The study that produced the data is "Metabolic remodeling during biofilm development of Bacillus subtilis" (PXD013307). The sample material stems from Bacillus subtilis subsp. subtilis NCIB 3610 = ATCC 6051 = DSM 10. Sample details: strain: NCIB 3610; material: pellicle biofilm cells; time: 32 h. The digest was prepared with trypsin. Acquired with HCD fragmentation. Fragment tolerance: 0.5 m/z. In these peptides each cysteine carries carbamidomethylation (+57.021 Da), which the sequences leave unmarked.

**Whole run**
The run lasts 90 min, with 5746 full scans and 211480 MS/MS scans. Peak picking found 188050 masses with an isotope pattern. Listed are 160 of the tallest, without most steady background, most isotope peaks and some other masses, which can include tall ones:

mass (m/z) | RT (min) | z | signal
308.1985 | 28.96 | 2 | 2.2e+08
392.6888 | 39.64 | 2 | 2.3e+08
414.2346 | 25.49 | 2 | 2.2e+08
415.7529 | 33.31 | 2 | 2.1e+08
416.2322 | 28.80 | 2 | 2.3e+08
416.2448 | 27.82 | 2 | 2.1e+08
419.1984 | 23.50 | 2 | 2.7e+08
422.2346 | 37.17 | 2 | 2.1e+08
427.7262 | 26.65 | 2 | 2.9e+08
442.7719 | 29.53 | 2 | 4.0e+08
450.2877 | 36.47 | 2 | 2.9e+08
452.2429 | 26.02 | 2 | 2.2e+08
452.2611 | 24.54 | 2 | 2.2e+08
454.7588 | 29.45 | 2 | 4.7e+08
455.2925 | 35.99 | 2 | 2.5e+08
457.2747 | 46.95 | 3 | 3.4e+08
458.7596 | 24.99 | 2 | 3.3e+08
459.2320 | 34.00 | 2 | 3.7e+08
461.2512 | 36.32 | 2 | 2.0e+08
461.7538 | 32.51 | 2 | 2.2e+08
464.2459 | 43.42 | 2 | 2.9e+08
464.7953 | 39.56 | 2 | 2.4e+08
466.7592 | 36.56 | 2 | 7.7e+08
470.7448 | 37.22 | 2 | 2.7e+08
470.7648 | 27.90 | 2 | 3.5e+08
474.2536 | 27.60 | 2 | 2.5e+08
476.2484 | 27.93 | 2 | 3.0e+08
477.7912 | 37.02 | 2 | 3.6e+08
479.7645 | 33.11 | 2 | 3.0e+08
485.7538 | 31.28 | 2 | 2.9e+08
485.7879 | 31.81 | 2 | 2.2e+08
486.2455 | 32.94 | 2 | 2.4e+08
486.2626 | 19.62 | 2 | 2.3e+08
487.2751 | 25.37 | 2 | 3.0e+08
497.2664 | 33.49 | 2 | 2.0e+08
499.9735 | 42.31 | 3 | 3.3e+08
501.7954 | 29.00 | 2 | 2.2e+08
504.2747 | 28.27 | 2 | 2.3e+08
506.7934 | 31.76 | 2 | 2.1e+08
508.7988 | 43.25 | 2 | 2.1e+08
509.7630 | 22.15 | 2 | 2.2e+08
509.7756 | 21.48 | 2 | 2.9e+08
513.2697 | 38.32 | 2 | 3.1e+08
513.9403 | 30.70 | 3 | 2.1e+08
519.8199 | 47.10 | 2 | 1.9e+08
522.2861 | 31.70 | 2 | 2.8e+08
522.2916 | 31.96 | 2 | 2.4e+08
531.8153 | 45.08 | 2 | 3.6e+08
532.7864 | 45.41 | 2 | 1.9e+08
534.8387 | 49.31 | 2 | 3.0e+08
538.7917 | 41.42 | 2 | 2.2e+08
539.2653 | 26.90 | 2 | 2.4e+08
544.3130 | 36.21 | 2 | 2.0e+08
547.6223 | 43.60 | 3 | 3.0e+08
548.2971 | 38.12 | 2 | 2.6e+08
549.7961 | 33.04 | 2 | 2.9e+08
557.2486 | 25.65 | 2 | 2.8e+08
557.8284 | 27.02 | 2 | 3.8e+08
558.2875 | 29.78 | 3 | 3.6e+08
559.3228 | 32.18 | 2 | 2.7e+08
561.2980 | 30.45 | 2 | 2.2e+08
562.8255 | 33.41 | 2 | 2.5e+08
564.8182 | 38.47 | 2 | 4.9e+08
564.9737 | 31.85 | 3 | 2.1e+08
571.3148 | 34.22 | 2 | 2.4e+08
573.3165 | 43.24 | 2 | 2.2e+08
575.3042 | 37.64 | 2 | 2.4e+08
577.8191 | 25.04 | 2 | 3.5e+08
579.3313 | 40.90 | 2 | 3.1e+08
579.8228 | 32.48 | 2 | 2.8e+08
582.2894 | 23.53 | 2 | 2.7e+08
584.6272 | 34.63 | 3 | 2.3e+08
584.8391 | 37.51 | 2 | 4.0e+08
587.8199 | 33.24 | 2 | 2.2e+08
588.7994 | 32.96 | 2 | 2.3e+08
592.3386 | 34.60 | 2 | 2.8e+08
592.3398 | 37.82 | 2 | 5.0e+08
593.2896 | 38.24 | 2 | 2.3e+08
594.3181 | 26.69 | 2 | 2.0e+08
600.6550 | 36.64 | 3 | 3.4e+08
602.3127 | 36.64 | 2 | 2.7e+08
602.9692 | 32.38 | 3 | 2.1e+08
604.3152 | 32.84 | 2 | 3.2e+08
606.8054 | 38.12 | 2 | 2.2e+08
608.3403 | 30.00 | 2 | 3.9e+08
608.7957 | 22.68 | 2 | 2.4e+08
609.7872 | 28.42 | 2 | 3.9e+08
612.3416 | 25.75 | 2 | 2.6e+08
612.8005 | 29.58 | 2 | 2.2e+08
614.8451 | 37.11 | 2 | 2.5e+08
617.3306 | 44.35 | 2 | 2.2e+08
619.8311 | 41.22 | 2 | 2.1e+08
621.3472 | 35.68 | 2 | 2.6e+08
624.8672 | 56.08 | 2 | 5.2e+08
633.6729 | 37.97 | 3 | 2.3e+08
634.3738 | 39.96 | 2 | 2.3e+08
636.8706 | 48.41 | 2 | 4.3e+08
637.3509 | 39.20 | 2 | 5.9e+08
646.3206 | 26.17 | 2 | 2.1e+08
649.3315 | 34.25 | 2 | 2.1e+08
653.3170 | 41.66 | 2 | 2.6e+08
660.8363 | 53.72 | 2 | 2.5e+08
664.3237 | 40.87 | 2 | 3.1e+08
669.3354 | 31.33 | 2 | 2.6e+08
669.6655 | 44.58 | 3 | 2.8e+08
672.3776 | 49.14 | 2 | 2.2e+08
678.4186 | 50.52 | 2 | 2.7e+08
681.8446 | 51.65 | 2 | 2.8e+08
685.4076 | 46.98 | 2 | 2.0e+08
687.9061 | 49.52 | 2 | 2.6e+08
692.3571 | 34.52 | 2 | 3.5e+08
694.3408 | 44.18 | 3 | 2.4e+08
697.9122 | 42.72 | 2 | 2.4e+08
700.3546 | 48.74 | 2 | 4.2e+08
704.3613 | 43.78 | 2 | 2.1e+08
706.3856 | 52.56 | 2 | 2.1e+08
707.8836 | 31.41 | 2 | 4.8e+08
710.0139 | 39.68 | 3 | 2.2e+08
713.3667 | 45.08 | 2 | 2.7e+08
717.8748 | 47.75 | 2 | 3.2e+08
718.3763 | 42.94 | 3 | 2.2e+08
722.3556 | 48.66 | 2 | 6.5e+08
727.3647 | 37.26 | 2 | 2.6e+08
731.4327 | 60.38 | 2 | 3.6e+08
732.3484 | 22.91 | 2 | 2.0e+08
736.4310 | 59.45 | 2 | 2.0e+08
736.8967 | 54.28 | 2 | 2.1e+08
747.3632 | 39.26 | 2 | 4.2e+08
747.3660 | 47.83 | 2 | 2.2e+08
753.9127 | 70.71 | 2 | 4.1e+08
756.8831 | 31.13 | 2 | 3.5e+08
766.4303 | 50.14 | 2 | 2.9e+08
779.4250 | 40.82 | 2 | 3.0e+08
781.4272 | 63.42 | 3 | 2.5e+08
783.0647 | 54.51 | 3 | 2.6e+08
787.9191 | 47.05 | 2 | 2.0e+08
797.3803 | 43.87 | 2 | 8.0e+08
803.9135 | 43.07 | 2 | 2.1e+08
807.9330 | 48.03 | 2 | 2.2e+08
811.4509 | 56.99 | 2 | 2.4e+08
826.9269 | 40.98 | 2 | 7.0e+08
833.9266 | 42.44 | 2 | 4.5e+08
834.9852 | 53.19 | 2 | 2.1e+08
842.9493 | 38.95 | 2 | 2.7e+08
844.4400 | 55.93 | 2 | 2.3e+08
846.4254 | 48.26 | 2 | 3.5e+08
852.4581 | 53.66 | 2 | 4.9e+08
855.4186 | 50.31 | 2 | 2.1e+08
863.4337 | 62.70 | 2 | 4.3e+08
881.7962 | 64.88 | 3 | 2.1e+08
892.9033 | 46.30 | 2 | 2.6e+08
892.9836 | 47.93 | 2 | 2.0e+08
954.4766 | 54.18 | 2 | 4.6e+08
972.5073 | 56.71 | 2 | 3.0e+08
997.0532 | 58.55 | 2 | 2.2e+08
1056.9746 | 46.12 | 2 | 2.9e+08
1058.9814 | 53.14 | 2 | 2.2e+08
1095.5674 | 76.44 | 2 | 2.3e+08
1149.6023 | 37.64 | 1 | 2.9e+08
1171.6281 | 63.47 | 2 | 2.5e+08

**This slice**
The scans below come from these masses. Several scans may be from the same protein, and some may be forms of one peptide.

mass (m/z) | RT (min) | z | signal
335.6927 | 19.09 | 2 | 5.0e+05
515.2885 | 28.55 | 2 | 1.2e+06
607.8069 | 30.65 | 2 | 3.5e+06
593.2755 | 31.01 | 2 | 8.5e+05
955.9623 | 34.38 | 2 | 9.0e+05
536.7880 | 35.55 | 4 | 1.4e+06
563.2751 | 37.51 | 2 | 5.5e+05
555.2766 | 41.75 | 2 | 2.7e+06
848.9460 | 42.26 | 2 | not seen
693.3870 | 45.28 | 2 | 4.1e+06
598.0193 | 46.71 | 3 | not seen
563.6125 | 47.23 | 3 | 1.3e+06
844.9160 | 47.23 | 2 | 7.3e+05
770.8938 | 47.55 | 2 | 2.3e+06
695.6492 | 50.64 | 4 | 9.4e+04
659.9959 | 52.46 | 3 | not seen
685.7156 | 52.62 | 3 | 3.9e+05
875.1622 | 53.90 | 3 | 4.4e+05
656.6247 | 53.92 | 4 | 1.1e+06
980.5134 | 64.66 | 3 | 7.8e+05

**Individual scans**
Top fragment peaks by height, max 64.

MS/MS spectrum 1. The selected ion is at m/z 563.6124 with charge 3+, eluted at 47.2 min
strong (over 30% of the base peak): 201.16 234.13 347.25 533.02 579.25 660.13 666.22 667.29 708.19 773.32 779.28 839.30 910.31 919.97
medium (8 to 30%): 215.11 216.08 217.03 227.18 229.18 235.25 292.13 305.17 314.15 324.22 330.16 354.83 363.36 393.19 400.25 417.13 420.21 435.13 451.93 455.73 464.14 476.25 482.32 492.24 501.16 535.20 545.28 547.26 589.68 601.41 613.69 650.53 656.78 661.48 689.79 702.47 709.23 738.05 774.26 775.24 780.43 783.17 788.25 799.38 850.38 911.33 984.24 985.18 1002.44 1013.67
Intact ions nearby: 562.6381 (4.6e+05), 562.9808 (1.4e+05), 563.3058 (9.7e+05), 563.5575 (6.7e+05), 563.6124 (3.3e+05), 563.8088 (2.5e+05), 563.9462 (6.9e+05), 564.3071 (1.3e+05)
Matched peaks:
| m/z | ion |
|---|---|
| 324.22 | b2+ |
| 354.83 | b6++ |
| 420.21 | b7++ |
| 435.13 | y3+ |
| 455.73 | b8++ |
| 464.14 | b4-H2O+ |
| 492.24 | y4+ |
| 579.25 | y5+ |
| 666.22 | y6+ |
| 667.29 | y6+ isotope |
| 708.19 | b6+ |
| 709.23 | b6+ isotope |
| 779.28 | y7+ |
| 780.43 | y7+ isotope |
| 839.30 | b7+ |
| 850.38 | y8+ |
| 910.31 | b8+ |
| 911.33 | b8+ isotope |
Best hit: HWGTPEMAISSGIFR [0.99]
Source protein: Uncharacterized protein YdhI (ydhI, O05501)

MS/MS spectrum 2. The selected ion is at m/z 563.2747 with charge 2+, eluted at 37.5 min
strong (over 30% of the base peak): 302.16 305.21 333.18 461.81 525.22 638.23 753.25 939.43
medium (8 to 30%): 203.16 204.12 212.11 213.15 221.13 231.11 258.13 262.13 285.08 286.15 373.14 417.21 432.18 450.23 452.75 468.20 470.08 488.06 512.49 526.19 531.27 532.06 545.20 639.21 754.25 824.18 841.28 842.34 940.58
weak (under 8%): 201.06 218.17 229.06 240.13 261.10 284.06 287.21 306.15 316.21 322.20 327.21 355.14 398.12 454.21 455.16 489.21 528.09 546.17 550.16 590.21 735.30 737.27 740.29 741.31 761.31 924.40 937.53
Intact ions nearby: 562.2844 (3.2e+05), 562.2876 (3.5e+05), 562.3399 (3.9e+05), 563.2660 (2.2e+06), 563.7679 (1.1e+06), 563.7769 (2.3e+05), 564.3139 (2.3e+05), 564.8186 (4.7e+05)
Matched peaks:
| m/z | ion |
|---|---|
| 201.06 | y2-NH3+ |
| 218.17 | y2+ |
| 285.08 | b2+ |
| 398.12 | b3+ |
| 512.49 | y4+ |
| 761.31 | b6+ |
| 841.28 | y7+ |
Best hit: HM[Oxidation]LTDFFAK [0.90]
Source protein: Uncharacterized protein YdhI (ydhI, O05501)

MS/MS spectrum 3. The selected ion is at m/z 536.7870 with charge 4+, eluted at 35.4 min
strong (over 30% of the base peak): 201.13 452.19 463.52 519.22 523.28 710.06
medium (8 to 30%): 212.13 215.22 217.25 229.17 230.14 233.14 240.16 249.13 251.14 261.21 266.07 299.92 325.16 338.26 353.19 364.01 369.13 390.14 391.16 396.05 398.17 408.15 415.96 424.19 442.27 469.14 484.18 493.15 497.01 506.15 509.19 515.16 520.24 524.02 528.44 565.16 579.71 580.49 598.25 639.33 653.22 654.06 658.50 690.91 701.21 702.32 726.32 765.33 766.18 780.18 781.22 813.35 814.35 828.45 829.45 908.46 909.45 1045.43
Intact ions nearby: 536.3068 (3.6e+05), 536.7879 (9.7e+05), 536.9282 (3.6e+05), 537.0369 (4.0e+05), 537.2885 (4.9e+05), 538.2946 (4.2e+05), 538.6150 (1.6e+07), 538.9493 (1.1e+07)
Matched peaks:
| m/z | ion |
|---|---|
| 212.13 | b2-H2O+ |
| 230.14 | b2+ |
| 338.26 | y2+ |
| 398.17 | b4+ |
| 452.19 | y3+ |
| 523.28 | y8++ |
| 565.16 | y4+ or b15+++ |
| 579.71 | y9++ |
| 598.25 | b6+ |
| 653.22 | y10++ |
| 710.06 | y11++ |
| 726.32 | b7+ |
| 908.46 | y7+ |
| 1045.43 | y8+ |
Best hit: TKPAAEQLFIHQNTLNYR [0.99]
Source protein: Proline-responsive transcriptional activator PutR (putR, P94393)

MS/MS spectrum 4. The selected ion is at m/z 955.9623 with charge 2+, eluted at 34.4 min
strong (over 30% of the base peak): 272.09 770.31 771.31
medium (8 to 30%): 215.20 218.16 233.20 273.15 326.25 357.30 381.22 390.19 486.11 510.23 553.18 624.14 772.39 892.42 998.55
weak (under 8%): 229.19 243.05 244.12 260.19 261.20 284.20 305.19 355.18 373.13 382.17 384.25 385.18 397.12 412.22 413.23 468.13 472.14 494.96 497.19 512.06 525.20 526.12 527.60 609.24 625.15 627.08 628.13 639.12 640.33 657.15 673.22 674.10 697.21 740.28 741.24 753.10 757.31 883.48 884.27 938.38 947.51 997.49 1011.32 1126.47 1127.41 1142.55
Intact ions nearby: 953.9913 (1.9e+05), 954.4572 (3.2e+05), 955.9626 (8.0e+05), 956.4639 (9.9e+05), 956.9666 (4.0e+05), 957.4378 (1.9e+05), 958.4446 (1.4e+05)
Matched peaks:
| m/z | ion |
|---|---|
| 218.16 | y2+ |
| 244.12 | a3+ |
| 272.09 | b3+ |
| 357.30 | a4+ |
| 381.22 | y3+ |
| 382.17 | y3+ isotope |
| 385.18 | b4+ |
| 468.13 | b5-H2O+ |
| 486.11 | b5+ |
| 510.23 | y4+ |
| 525.20 | b6-H2O+ |
| 640.33 | b7-NH3+ |
| 673.22 | y5+ |
| 757.31 | a8+ |
| 770.31 | y6+ |
| 771.31 | y6+ isotope |
| 883.48 | y7+ |
| 997.49 | y8+ |
| 1011.32 | b10-NH3+ |
| 1126.47 | y9+ |
Best hit: AAEITGNQENIPYEYAK [0.99]
Source protein: Proline-responsive transcriptional activator PutR (putR, P94393)

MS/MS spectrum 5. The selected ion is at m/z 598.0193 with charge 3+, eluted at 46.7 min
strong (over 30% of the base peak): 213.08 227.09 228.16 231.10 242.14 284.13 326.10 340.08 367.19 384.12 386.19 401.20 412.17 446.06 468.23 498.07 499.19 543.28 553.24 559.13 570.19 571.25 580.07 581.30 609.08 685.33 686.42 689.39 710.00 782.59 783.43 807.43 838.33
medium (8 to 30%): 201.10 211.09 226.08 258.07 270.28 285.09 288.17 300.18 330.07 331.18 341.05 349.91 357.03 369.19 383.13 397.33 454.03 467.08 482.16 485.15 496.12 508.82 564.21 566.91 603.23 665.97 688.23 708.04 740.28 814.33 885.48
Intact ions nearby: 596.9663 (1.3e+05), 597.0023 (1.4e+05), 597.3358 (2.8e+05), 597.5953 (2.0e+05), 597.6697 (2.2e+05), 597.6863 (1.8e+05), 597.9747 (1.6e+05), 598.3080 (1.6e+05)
Matched peaks:
| m/z | ion |
|---|---|
| 201.10 | y3++ |
| 242.14 | b2+ |
| 288.17 | y2+ |
| 401.20 | y3+ |
| 454.03 | b8++ |
| 468.23 | b4+ |
| 571.25 | y5+ |
| 685.33 | y6+ |
| 686.42 | y6+ isotope |
| 807.43 | b7+ |
| 814.33 | y7+ |
| 885.48 | y8+ |
Best hit: LKPEIPEVAENGILIR isolated at M+1 [0.99]
Source protein: Uncharacterized protein YdhI (ydhI, O05501)

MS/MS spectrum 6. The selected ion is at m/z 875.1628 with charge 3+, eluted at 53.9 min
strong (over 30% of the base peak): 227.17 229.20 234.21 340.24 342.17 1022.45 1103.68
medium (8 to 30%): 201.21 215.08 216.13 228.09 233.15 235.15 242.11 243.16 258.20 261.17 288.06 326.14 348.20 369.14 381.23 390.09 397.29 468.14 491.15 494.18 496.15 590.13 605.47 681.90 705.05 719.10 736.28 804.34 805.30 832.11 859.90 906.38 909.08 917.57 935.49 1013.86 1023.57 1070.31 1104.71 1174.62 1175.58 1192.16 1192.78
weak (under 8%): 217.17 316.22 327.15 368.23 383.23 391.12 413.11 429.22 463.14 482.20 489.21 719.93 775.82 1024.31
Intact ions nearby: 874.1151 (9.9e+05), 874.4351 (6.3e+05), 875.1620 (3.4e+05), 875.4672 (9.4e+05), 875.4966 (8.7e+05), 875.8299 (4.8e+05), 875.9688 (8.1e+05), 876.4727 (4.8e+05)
Matched peaks:
| m/z | ion |
|---|---|
| 234.21 | y2+ |
| 242.11 | b2+ |
| 381.23 | y3+ |
| 468.14 | b4+ |
| 489.21 | b9++ |
| 494.18 | y4+ |
| 681.90 | y18+++ |
| 736.28 | y6+ |
| 859.90 | y15++ |
| 906.38 | b8+ |
| 909.08 | y16++ |
| 935.49 | b17-H2O++ |
| 1022.45 | y18++ |
Best hit: LKPEIPEVAENGILIRDEILFSK [0.90]
Source protein: Uncharacterized protein YdhI (ydhI, O05501)

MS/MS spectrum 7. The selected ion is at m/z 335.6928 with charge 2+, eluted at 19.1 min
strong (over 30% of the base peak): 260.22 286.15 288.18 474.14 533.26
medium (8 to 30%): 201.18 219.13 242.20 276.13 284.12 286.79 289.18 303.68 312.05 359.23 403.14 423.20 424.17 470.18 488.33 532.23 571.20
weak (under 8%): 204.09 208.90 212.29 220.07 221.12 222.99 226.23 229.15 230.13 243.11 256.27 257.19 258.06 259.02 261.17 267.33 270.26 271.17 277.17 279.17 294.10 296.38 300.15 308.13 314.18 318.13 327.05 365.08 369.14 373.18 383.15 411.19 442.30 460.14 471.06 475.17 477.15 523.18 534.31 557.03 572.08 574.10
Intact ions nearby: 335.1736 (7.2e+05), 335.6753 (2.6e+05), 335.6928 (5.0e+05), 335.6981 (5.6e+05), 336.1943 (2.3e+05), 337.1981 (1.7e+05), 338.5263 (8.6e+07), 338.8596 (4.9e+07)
Matched peaks: none made
Best hit: unidentified

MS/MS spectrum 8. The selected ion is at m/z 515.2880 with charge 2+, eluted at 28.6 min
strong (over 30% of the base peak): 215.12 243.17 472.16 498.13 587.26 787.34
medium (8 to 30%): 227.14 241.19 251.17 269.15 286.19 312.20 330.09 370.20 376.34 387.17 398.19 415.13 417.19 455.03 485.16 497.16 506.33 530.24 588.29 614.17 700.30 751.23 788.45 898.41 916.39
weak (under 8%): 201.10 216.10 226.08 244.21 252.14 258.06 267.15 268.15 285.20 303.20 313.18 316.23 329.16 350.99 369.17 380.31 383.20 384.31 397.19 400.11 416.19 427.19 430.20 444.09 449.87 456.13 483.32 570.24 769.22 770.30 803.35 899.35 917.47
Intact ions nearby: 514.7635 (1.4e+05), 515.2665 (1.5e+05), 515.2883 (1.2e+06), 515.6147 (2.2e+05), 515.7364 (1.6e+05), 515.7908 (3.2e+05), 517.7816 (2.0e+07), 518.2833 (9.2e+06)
Matched peaks:
| m/z | ion |
|---|---|
| 215.12 | a2+ |
| 243.17 | b2+ |
| 303.20 | y2+ |
| 312.20 | b3-H2O+ |
| 330.09 | b3+ |
| 400.11 | y3-NH3+ |
| 417.19 | y3+ |
| 506.33 | precursor-H2O++ |
| 530.24 | y4+ |
| 570.24 | y5-NH3+ |
| 587.26 | y5+ |
| 588.29 | y5+ isotope |
| 700.30 | y6+ |
| 770.30 | y7-NH3+ |
| 787.34 | y7+ |
| 788.45 | y7+ isotope |
| 898.41 | y8-H2O+ |
| 916.39 | y8+ |
| 917.47 | y8+ isotope |
Best hit: IESIGLNQR [0.99]
Source protein: Proline-responsive transcriptional activator PutR (putR, P94393)

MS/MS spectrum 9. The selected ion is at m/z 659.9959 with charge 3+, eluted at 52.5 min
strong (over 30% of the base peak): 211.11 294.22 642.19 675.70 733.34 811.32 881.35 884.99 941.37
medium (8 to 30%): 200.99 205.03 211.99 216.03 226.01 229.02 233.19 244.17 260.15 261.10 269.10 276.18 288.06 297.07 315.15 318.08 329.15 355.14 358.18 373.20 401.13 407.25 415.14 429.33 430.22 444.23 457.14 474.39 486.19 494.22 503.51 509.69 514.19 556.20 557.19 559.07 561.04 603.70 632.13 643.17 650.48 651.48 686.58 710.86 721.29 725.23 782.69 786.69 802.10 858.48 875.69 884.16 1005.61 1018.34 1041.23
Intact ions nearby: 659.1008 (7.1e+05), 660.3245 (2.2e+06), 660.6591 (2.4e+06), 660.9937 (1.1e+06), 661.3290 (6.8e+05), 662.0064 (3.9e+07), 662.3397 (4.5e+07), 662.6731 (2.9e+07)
Matched peaks: none made
Best hit: not identified

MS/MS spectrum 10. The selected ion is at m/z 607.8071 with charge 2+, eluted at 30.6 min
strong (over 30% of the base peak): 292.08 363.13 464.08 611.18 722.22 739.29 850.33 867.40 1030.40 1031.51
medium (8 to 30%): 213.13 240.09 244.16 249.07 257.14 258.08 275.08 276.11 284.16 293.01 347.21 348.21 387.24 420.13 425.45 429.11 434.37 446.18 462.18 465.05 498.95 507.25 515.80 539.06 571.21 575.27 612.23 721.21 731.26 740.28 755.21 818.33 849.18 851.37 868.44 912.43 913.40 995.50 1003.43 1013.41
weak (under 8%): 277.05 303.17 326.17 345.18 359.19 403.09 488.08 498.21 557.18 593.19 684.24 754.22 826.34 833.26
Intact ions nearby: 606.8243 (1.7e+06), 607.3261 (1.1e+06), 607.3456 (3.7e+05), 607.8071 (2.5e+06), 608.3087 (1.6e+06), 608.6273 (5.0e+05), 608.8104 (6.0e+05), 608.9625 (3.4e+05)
Matched peaks:
| m/z | ion |
|---|---|
| 258.08 | y2-H2O+ |
| 276.11 | y2+ |
| 345.18 | y3-H2O+ |
| 348.21 | b3+ |
| 363.13 | y3+ |
| 434.37 | y7++ |
| 446.18 | y4-H2O+ |
| 464.08 | y4+ |
| 465.05 | y4+ isotope |
| 515.80 | y8++ |
| 593.19 | y5-H2O+ |
| 611.18 | y5+ |
| 612.23 | y5+ isotope |
| 739.29 | y6+ |
| 740.28 | y6+ isotope |
| 850.33 | y7-NH3+ |
| 851.37 | y7-NH3+ isotope |
| 867.40 | y7+ |
| 868.44 | y7+ isotope |
| 1013.41 | y8-NH3+ |
| 1030.40 | y8+ |
| 1031.51 | y8+ isotope |
Best hit: AIYQQFTSEK [0.99]
Source protein: Proline-responsive transcriptional activator PutR (putR, P94393)

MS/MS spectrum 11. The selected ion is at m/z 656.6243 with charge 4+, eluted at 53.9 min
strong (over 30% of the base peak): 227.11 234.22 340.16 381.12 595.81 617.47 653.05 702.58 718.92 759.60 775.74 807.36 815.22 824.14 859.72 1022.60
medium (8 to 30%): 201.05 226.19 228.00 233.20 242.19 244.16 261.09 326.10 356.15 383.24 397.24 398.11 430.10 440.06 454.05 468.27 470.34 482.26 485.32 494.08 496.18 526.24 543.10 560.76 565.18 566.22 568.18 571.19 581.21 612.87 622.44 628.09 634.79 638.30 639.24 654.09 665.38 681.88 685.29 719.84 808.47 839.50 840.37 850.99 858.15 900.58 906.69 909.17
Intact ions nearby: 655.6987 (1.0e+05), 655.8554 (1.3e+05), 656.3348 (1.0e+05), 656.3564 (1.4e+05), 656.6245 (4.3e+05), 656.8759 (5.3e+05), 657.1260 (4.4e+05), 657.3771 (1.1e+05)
Same neutral mass as scan 6, at another charge and at about the same time. Shared peaks include scan 6's b2+, b4+, y2+, y3+, y4+, y15++, y16++ and y18+++.
Matched peaks:
| m/z | ion |
|---|---|
| 234.22 | y2+ |
| 242.19 | b2+ |
| 340.16 | b6++ |
| 381.12 | y3+ |
| 468.27 | b4+ |
| 494.08 | y4+ |
| 560.76 | y9++ |
| 581.21 | b5+ |
| 617.47 | y10++ |
| 639.24 | b12++ |
| 681.88 | y18+++ |
| 702.58 | y12++ |
| 759.60 | y13++ |
| 807.36 | b7+ |
| 808.47 | b7+ isotope |
| 824.14 | y14++ |
| 859.72 | y15++ |
| 909.17 | y16++ |
Best hit: LKPEIPEVAENGILIRDEILFSK [0.99]
Source protein: Uncharacterized protein YdhI (ydhI, O05501)

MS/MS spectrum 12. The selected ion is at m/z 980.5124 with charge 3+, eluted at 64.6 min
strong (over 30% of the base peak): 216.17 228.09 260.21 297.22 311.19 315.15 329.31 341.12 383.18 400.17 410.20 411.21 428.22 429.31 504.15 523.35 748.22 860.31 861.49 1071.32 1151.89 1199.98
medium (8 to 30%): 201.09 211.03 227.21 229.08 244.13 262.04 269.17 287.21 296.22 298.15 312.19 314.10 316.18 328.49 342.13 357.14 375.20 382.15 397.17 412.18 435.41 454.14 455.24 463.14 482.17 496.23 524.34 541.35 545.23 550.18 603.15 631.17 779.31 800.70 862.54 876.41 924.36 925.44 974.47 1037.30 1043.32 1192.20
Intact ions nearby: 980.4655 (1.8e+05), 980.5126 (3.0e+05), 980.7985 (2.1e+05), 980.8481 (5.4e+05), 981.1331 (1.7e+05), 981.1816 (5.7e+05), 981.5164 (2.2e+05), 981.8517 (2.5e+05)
Matched peaks:
| m/z | ion |
|---|---|
| 211.03 | b2-NH3+ |
| 228.09 | b2+ |
| 260.21 | y2+ |
| 311.19 | b3-H2O+ |
| 329.31 | b3+ |
| 357.14 | y3-H2O+ |
| 375.20 | y3+ |
| 410.20 | b4-H2O+ |
| 428.22 | b4+ |
| 504.15 | y4+ |
| 523.35 | b5-H2O+ |
| 541.35 | b5+ |
| 603.15 | y5+ |
| 800.70 | y23+++ |
| 860.31 | y8+ |
| 876.41 | y17++ |
| 1151.89 | y22++ |
| 1199.98 | y23++ |
Best hit: INTVLPSMFSVVILHAANGDGEAVEDLK [0.90]
Source protein: Proline-responsive transcriptional activator PutR (putR, P94393)

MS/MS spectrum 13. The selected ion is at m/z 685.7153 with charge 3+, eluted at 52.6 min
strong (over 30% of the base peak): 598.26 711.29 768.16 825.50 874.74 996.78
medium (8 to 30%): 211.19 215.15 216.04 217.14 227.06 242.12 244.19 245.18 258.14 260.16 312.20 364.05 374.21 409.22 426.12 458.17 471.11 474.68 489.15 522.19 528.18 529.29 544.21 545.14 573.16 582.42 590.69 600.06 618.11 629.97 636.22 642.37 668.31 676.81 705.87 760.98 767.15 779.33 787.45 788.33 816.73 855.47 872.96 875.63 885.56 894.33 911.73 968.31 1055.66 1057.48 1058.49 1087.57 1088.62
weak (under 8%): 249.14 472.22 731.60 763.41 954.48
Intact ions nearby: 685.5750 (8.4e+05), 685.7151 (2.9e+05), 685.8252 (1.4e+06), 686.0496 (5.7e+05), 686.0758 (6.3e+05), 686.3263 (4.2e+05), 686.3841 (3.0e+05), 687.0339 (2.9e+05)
Matched peaks:
| m/z | ion |
|---|---|
| 211.19 | b2+ |
| 242.12 | y2-H2O+ |
| 260.16 | y2+ |
| 312.20 | b3+ |
| 409.22 | b4+ |
| 522.19 | b5+ |
| 787.45 | y6+ |
| 855.47 | b8+ |
| 872.96 | y15++ |
| 1087.57 | y9+ |
| 1088.62 | y9+ isotope |
Best hit: IPTPIYIGIGNEYNHLLK [0.90]
Source protein: Proline-responsive transcriptional activator PutR (putR, P94393)

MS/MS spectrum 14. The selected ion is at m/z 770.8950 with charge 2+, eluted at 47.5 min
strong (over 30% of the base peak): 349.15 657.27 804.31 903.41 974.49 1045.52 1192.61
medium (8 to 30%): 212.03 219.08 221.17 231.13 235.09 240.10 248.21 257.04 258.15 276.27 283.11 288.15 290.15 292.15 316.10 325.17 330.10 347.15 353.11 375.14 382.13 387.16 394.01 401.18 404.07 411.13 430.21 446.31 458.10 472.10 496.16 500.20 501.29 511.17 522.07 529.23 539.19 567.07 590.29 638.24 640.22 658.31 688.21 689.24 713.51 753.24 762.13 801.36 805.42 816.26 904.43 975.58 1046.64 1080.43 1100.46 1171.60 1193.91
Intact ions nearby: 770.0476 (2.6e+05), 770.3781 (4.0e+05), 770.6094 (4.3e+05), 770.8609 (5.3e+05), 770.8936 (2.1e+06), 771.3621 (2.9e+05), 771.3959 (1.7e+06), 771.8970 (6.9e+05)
Matched peaks:
| m/z | ion |
|---|---|
| 221.17 | b2+ |
| 258.15 | y2-H2O+ |
| 276.27 | y2+ |
| 349.15 | b3+ |
| 375.14 | y3+ |
| 446.31 | y4+ |
| 496.16 | b4+ |
| 539.19 | a5+ |
| 638.24 | b6+ |
| 657.27 | y6+ |
| 658.31 | y6+ isotope |
| 762.13 | precursor-H2O++ |
| 804.31 | y7+ |
| 805.42 | y7+ isotope |
| 903.41 | y8+ |
| 904.43 | y8+ isotope |
| 974.49 | y9+ |
| 975.58 | y9+ isotope |
| 1045.52 | y10+ |
| 1046.64 | y10+ isotope |
| 1192.61 | y11+ |
Best hit: GYQFAAVFPNAVEK [0.99]
Source protein: Uncharacterized protein YdhI (ydhI, O05501)

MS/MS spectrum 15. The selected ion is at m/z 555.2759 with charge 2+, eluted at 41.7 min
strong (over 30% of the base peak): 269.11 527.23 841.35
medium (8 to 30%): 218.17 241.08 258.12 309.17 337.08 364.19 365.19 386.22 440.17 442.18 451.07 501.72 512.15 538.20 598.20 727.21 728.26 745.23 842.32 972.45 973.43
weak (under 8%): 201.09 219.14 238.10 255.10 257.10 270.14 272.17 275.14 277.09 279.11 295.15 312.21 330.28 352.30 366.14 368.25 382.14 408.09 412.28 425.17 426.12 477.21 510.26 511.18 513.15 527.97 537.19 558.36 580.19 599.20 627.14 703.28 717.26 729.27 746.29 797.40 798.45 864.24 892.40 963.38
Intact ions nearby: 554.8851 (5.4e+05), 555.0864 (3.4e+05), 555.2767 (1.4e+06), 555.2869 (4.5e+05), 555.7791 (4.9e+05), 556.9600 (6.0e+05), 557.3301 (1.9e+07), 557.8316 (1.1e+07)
Compared with scan 2, the neutral mass is about 16.00 Da lighter. Recurring here: scan 2's y2+, y4+ and y7+. Moved by the same mass: scan 2's b2+ to 269.11, b3+ to 382.14, b6+ to 745.23.
Matched peaks:
| m/z | ion |
|---|---|
| 201.09 | y2-NH3+ |
| 218.17 | y2+ |
| 241.08 | a2+ |
| 269.11 | b2+ |
| 364.19 | b3-H2O+ |
| 365.19 | y3+ |
| 366.14 | y3+ isotope |
| 382.14 | b3+ |
| 512.15 | y4+ |
| 513.15 | y4+ isotope |
| 580.19 | b5-H2O+ |
| 598.20 | b5+ |
| 599.20 | b5+ isotope |
| 717.26 | a6+ |
| 727.21 | b6-H2O+ |
| 728.26 | y6+ |
| 729.27 | y6+ isotope |
| 745.23 | b6+ |
| 746.29 | b6+ isotope |
| 841.35 | y7+ |
| 842.32 | y7+ isotope |
| 892.40 | b7+ |
| 963.38 | b8+ |
| 972.45 | y8+ |
| 973.43 | y8+ isotope |
Best hit: HMLTDFFAK [0.99]
Source protein: Uncharacterized protein YdhI (ydhI, O05501)

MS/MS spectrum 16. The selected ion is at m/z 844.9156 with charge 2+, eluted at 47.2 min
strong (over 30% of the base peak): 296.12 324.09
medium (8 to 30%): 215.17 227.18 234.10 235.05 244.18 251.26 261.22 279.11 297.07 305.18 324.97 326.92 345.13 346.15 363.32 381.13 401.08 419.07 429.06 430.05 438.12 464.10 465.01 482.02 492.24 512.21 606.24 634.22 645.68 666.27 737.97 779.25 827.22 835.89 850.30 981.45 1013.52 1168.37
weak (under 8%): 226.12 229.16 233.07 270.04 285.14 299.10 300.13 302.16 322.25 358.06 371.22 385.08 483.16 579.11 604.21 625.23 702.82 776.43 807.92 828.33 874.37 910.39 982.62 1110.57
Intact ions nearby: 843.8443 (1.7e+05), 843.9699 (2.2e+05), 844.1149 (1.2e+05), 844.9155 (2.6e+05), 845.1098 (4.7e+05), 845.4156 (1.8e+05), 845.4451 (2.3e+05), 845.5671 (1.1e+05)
Same neutral mass as scan 1, in a different charge state and at about the same time. Shared peaks include that scan's b2+, b8+, y4+, y6+, y7+ and y8+.
Matched peaks:
| m/z | ion |
|---|---|
| 296.12 | a2+ |
| 305.18 | y2-NH3+ |
| 322.25 | y2+ |
| 324.09 | b2+ |
| 381.13 | b3+ |
| 464.10 | b4-H2O+ |
| 465.01 | b4-H2O+ isotope |
| 482.02 | b4+ |
| 483.16 | b4+ isotope |
| 492.24 | y4+ |
| 512.21 | b9++ |
| 604.21 | y11++ |
| 666.27 | y6+ |
| 776.43 | y14++ |
| 779.25 | y7+ |
| 835.89 | precursor-H2O++ |
| 850.30 | y8+ |
| 910.39 | b8+ |
| 981.45 | y9+ |
| 982.62 | y9+ isotope |
Best hit: HWGTPEMAISSGIFR [0.99]
Source protein: Uncharacterized protein YdhI (ydhI, O05501)

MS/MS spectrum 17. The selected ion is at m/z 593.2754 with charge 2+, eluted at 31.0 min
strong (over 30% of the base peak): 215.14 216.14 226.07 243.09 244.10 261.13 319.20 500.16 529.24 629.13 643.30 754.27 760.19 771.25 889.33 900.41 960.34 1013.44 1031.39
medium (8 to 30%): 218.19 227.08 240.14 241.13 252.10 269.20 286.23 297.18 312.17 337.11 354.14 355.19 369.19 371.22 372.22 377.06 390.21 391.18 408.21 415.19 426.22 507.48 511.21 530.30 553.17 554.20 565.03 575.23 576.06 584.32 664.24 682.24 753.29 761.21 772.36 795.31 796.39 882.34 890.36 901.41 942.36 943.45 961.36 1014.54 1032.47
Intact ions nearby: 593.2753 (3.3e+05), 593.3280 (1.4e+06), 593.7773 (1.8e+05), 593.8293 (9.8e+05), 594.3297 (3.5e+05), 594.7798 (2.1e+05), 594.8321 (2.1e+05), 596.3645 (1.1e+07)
Matched peaks:
| m/z | ion |
|---|---|
| 226.07 | b2-H2O+ |
| 243.09 | y2-H2O+ |
| 261.13 | y2+ |
| 390.21 | y3+ |
| 391.18 | b3+ |
| 553.17 | y4+ |
| 584.32 | precursor-H2O++ |
| 664.24 | y5-H2O+ |
| 682.24 | y5+ |
| 795.31 | y6+ |
| 942.36 | y7+ |
| 943.45 | y7+ isotope |
Best hit: NEFLEYENK [0.99]
Source protein: Proline-responsive transcriptional activator PutR (putR, P94393)

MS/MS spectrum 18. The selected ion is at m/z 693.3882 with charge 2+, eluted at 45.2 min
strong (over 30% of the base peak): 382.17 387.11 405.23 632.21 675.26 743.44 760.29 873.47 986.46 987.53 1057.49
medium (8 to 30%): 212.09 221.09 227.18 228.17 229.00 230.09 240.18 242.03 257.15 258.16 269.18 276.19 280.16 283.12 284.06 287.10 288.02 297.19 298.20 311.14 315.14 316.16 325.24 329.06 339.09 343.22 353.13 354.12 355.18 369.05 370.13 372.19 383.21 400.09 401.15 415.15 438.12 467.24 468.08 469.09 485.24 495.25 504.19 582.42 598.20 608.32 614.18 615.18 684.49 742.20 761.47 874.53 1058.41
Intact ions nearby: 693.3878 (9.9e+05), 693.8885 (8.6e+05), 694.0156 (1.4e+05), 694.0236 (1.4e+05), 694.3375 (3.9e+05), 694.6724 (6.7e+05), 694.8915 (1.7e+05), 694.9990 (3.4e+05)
Matched peaks:
| m/z | ion |
|---|---|
| 228.17 | b3+ |
| 276.19 | y2+ |
| 311.14 | b4-H2O+ |
| 329.06 | b4+ |
| 372.19 | a5+ |
| 382.17 | b5-H2O+ |
| 383.21 | b5-H2O+ isotope |
| 387.11 | y3-H2O+ |
| 400.09 | b5+ |
| 401.15 | b5+ isotope |
| 405.23 | y3+ |
| 495.25 | b6-H2O+ |
| 504.19 | y4+ |
| 608.32 | b7-H2O+ or y11++ |
| 632.21 | y5+ |
| 684.49 | precursor-H2O++ |
| 760.29 | y6+ |
| 761.47 | y6+ isotope |
| 873.47 | y7+ |
| 874.53 | y7+ isotope |
| 986.46 | y8+ |
| 987.53 | y8+ isotope |
| 1057.49 | y9+ |
| 1058.41 | y9+ isotope |
Best hit: GIGTALLQQVEEK [0.99]
Source protein: Uncharacterized protein YdhI (ydhI, O05501)

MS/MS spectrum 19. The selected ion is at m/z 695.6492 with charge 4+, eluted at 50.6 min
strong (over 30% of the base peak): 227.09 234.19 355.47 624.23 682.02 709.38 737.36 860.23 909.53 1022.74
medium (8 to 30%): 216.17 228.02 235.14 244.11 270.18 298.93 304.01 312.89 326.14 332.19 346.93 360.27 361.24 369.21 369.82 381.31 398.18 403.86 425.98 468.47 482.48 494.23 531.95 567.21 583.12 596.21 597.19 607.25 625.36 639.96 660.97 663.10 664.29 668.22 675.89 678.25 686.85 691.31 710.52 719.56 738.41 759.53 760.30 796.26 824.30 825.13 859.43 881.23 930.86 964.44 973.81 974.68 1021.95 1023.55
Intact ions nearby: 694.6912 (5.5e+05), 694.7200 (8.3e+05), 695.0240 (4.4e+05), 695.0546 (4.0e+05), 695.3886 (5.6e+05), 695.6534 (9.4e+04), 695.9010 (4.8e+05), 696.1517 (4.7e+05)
Against scan 11, the neutral mass is about 156.10 Da heavier. The peaks in common include that scan's y2+, y4+, y13++, y14++ and y15++. Shifted by that mass: that scan's b2+ to 398.18 (b3+ here), b4+ to 624.23 (b5+ here), b5+ to 737.36 (b6+ here).
Matched peaks:
| m/z | ion |
|---|---|
| 234.19 | y2+ |
| 270.18 | b2+ |
| 312.89 | b5++ |
| 369.21 | b6++ or y6++ |
| 381.31 | y3+ or b3-NH3+ |
| 398.18 | b3+ |
| 482.48 | b8++ |
| 494.23 | y4+ |
| 531.95 | b9++ |
| 607.25 | y5+ or b5-NH3+ |
| 624.23 | b5+ |
| 625.36 | b5+ isotope |
| 682.02 | y18+++ or b18+++ |
| 691.31 | precursor-H2O++++ |
| 737.36 | b6+ |
| 738.41 | b6+ isotope |
| 759.53 | y13++ |
| 824.30 | y14++ |
| 859.43 | y15++ |
| 973.81 | y17++ |
| 1021.95 | y18++ |
| 1022.74 | b18++ |
Best hit: RLKPEIPEVAENGILIRDEILFSK [0.99]
Source protein: Uncharacterized protein YdhI (ydhI, O05501)

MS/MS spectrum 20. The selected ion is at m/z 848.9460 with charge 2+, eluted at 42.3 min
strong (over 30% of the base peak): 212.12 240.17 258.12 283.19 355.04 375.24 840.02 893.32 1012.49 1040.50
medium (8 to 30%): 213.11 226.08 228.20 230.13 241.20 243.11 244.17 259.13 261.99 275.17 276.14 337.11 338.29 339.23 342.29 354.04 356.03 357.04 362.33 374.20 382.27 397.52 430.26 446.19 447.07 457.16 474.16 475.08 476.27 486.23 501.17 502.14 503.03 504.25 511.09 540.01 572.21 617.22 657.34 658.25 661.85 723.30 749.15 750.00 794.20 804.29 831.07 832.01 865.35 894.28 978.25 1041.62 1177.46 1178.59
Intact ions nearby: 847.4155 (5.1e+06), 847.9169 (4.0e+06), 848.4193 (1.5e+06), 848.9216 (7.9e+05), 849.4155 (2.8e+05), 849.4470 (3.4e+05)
Against scan 14, the neutral mass is about 156.10 Da heavier. Shared peaks include scan 14's y2+, y3+, y4+, y6+ and y7+.
Matched peaks:
| m/z | ion |
|---|---|
| 258.12 | y2-H2O+ |
| 276.14 | y2+ |
| 375.24 | y3+ |
| 446.19 | y4+ |
| 657.34 | y6+ |
| 658.25 | y6+ isotope |
| 723.30 | b6+ |
| 804.29 | y7+ |
| 840.02 | precursor-H2O++ |
| 893.32 | b8+ |
| 894.28 | b8+ isotope |
| 1040.50 | b9+ |
| 1041.62 | b9+ isotope |
Best hit: RGYQFAAVFPNAVEK [0.99]
Source protein: Uncharacterized protein YdhI (ydhI, O05501)

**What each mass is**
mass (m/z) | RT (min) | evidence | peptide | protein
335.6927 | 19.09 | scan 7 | unlabelled | -
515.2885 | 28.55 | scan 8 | IESIGLNQR | putR
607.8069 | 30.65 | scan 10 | AIYQQFTSEK | putR
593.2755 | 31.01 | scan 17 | NEFLEYENK | putR
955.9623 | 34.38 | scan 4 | AAEITGNQENIPYEYAK | putR
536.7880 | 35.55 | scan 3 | TKPAAEQLFIHQNTLNYR | putR
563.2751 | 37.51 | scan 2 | HM[Oxidation]LTDFFAK | ydhI
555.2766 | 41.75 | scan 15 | HMLTDFFAK | ydhI
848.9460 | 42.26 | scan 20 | RGYQFAAVFPNAVEK | ydhI
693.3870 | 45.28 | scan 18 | GIGTALLQQVEEK | ydhI
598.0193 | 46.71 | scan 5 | LKPEIPEVAENGILIR isolated at M+1 | ydhI
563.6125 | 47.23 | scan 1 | HWGTPEMAISSGIFR | ydhI
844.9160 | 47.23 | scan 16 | HWGTPEMAISSGIFR | ydhI
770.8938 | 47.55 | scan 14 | GYQFAAVFPNAVEK | ydhI
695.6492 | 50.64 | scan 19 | RLKPEIPEVAENGILIRDEILFSK | ydhI
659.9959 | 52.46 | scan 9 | unlabelled | -
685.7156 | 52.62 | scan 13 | IPTPIYIGIGNEYNHLLK | putR
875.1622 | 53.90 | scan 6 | LKPEIPEVAENGILIRDEILFSK | ydhI
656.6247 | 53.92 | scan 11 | LKPEIPEVAENGILIRDEILFSK | ydhI
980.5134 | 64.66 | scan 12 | INTVLPSMFSVVILHAANGDGEAVEDLK | putR

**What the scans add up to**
- Scans 1, 2, 5, 6, 11, 14, 15, 16, 18, 19 and 20: 8 peptides of Uncharacterized protein YdhI (ydhI, O05501). These scans cover residues 13-36, 78-90, 117-131 and 134-157 of its 160 residues.
- Scans 3, 4, 8, 10, 12, 13 and 17: 7 peptides of Proline-responsive transcriptional activator PutR (putR, P94393). These scans cover residues 91-99, 163-172, 181-208, 264-281, 295-311, 325-333 and 363-380 of its 411 residues.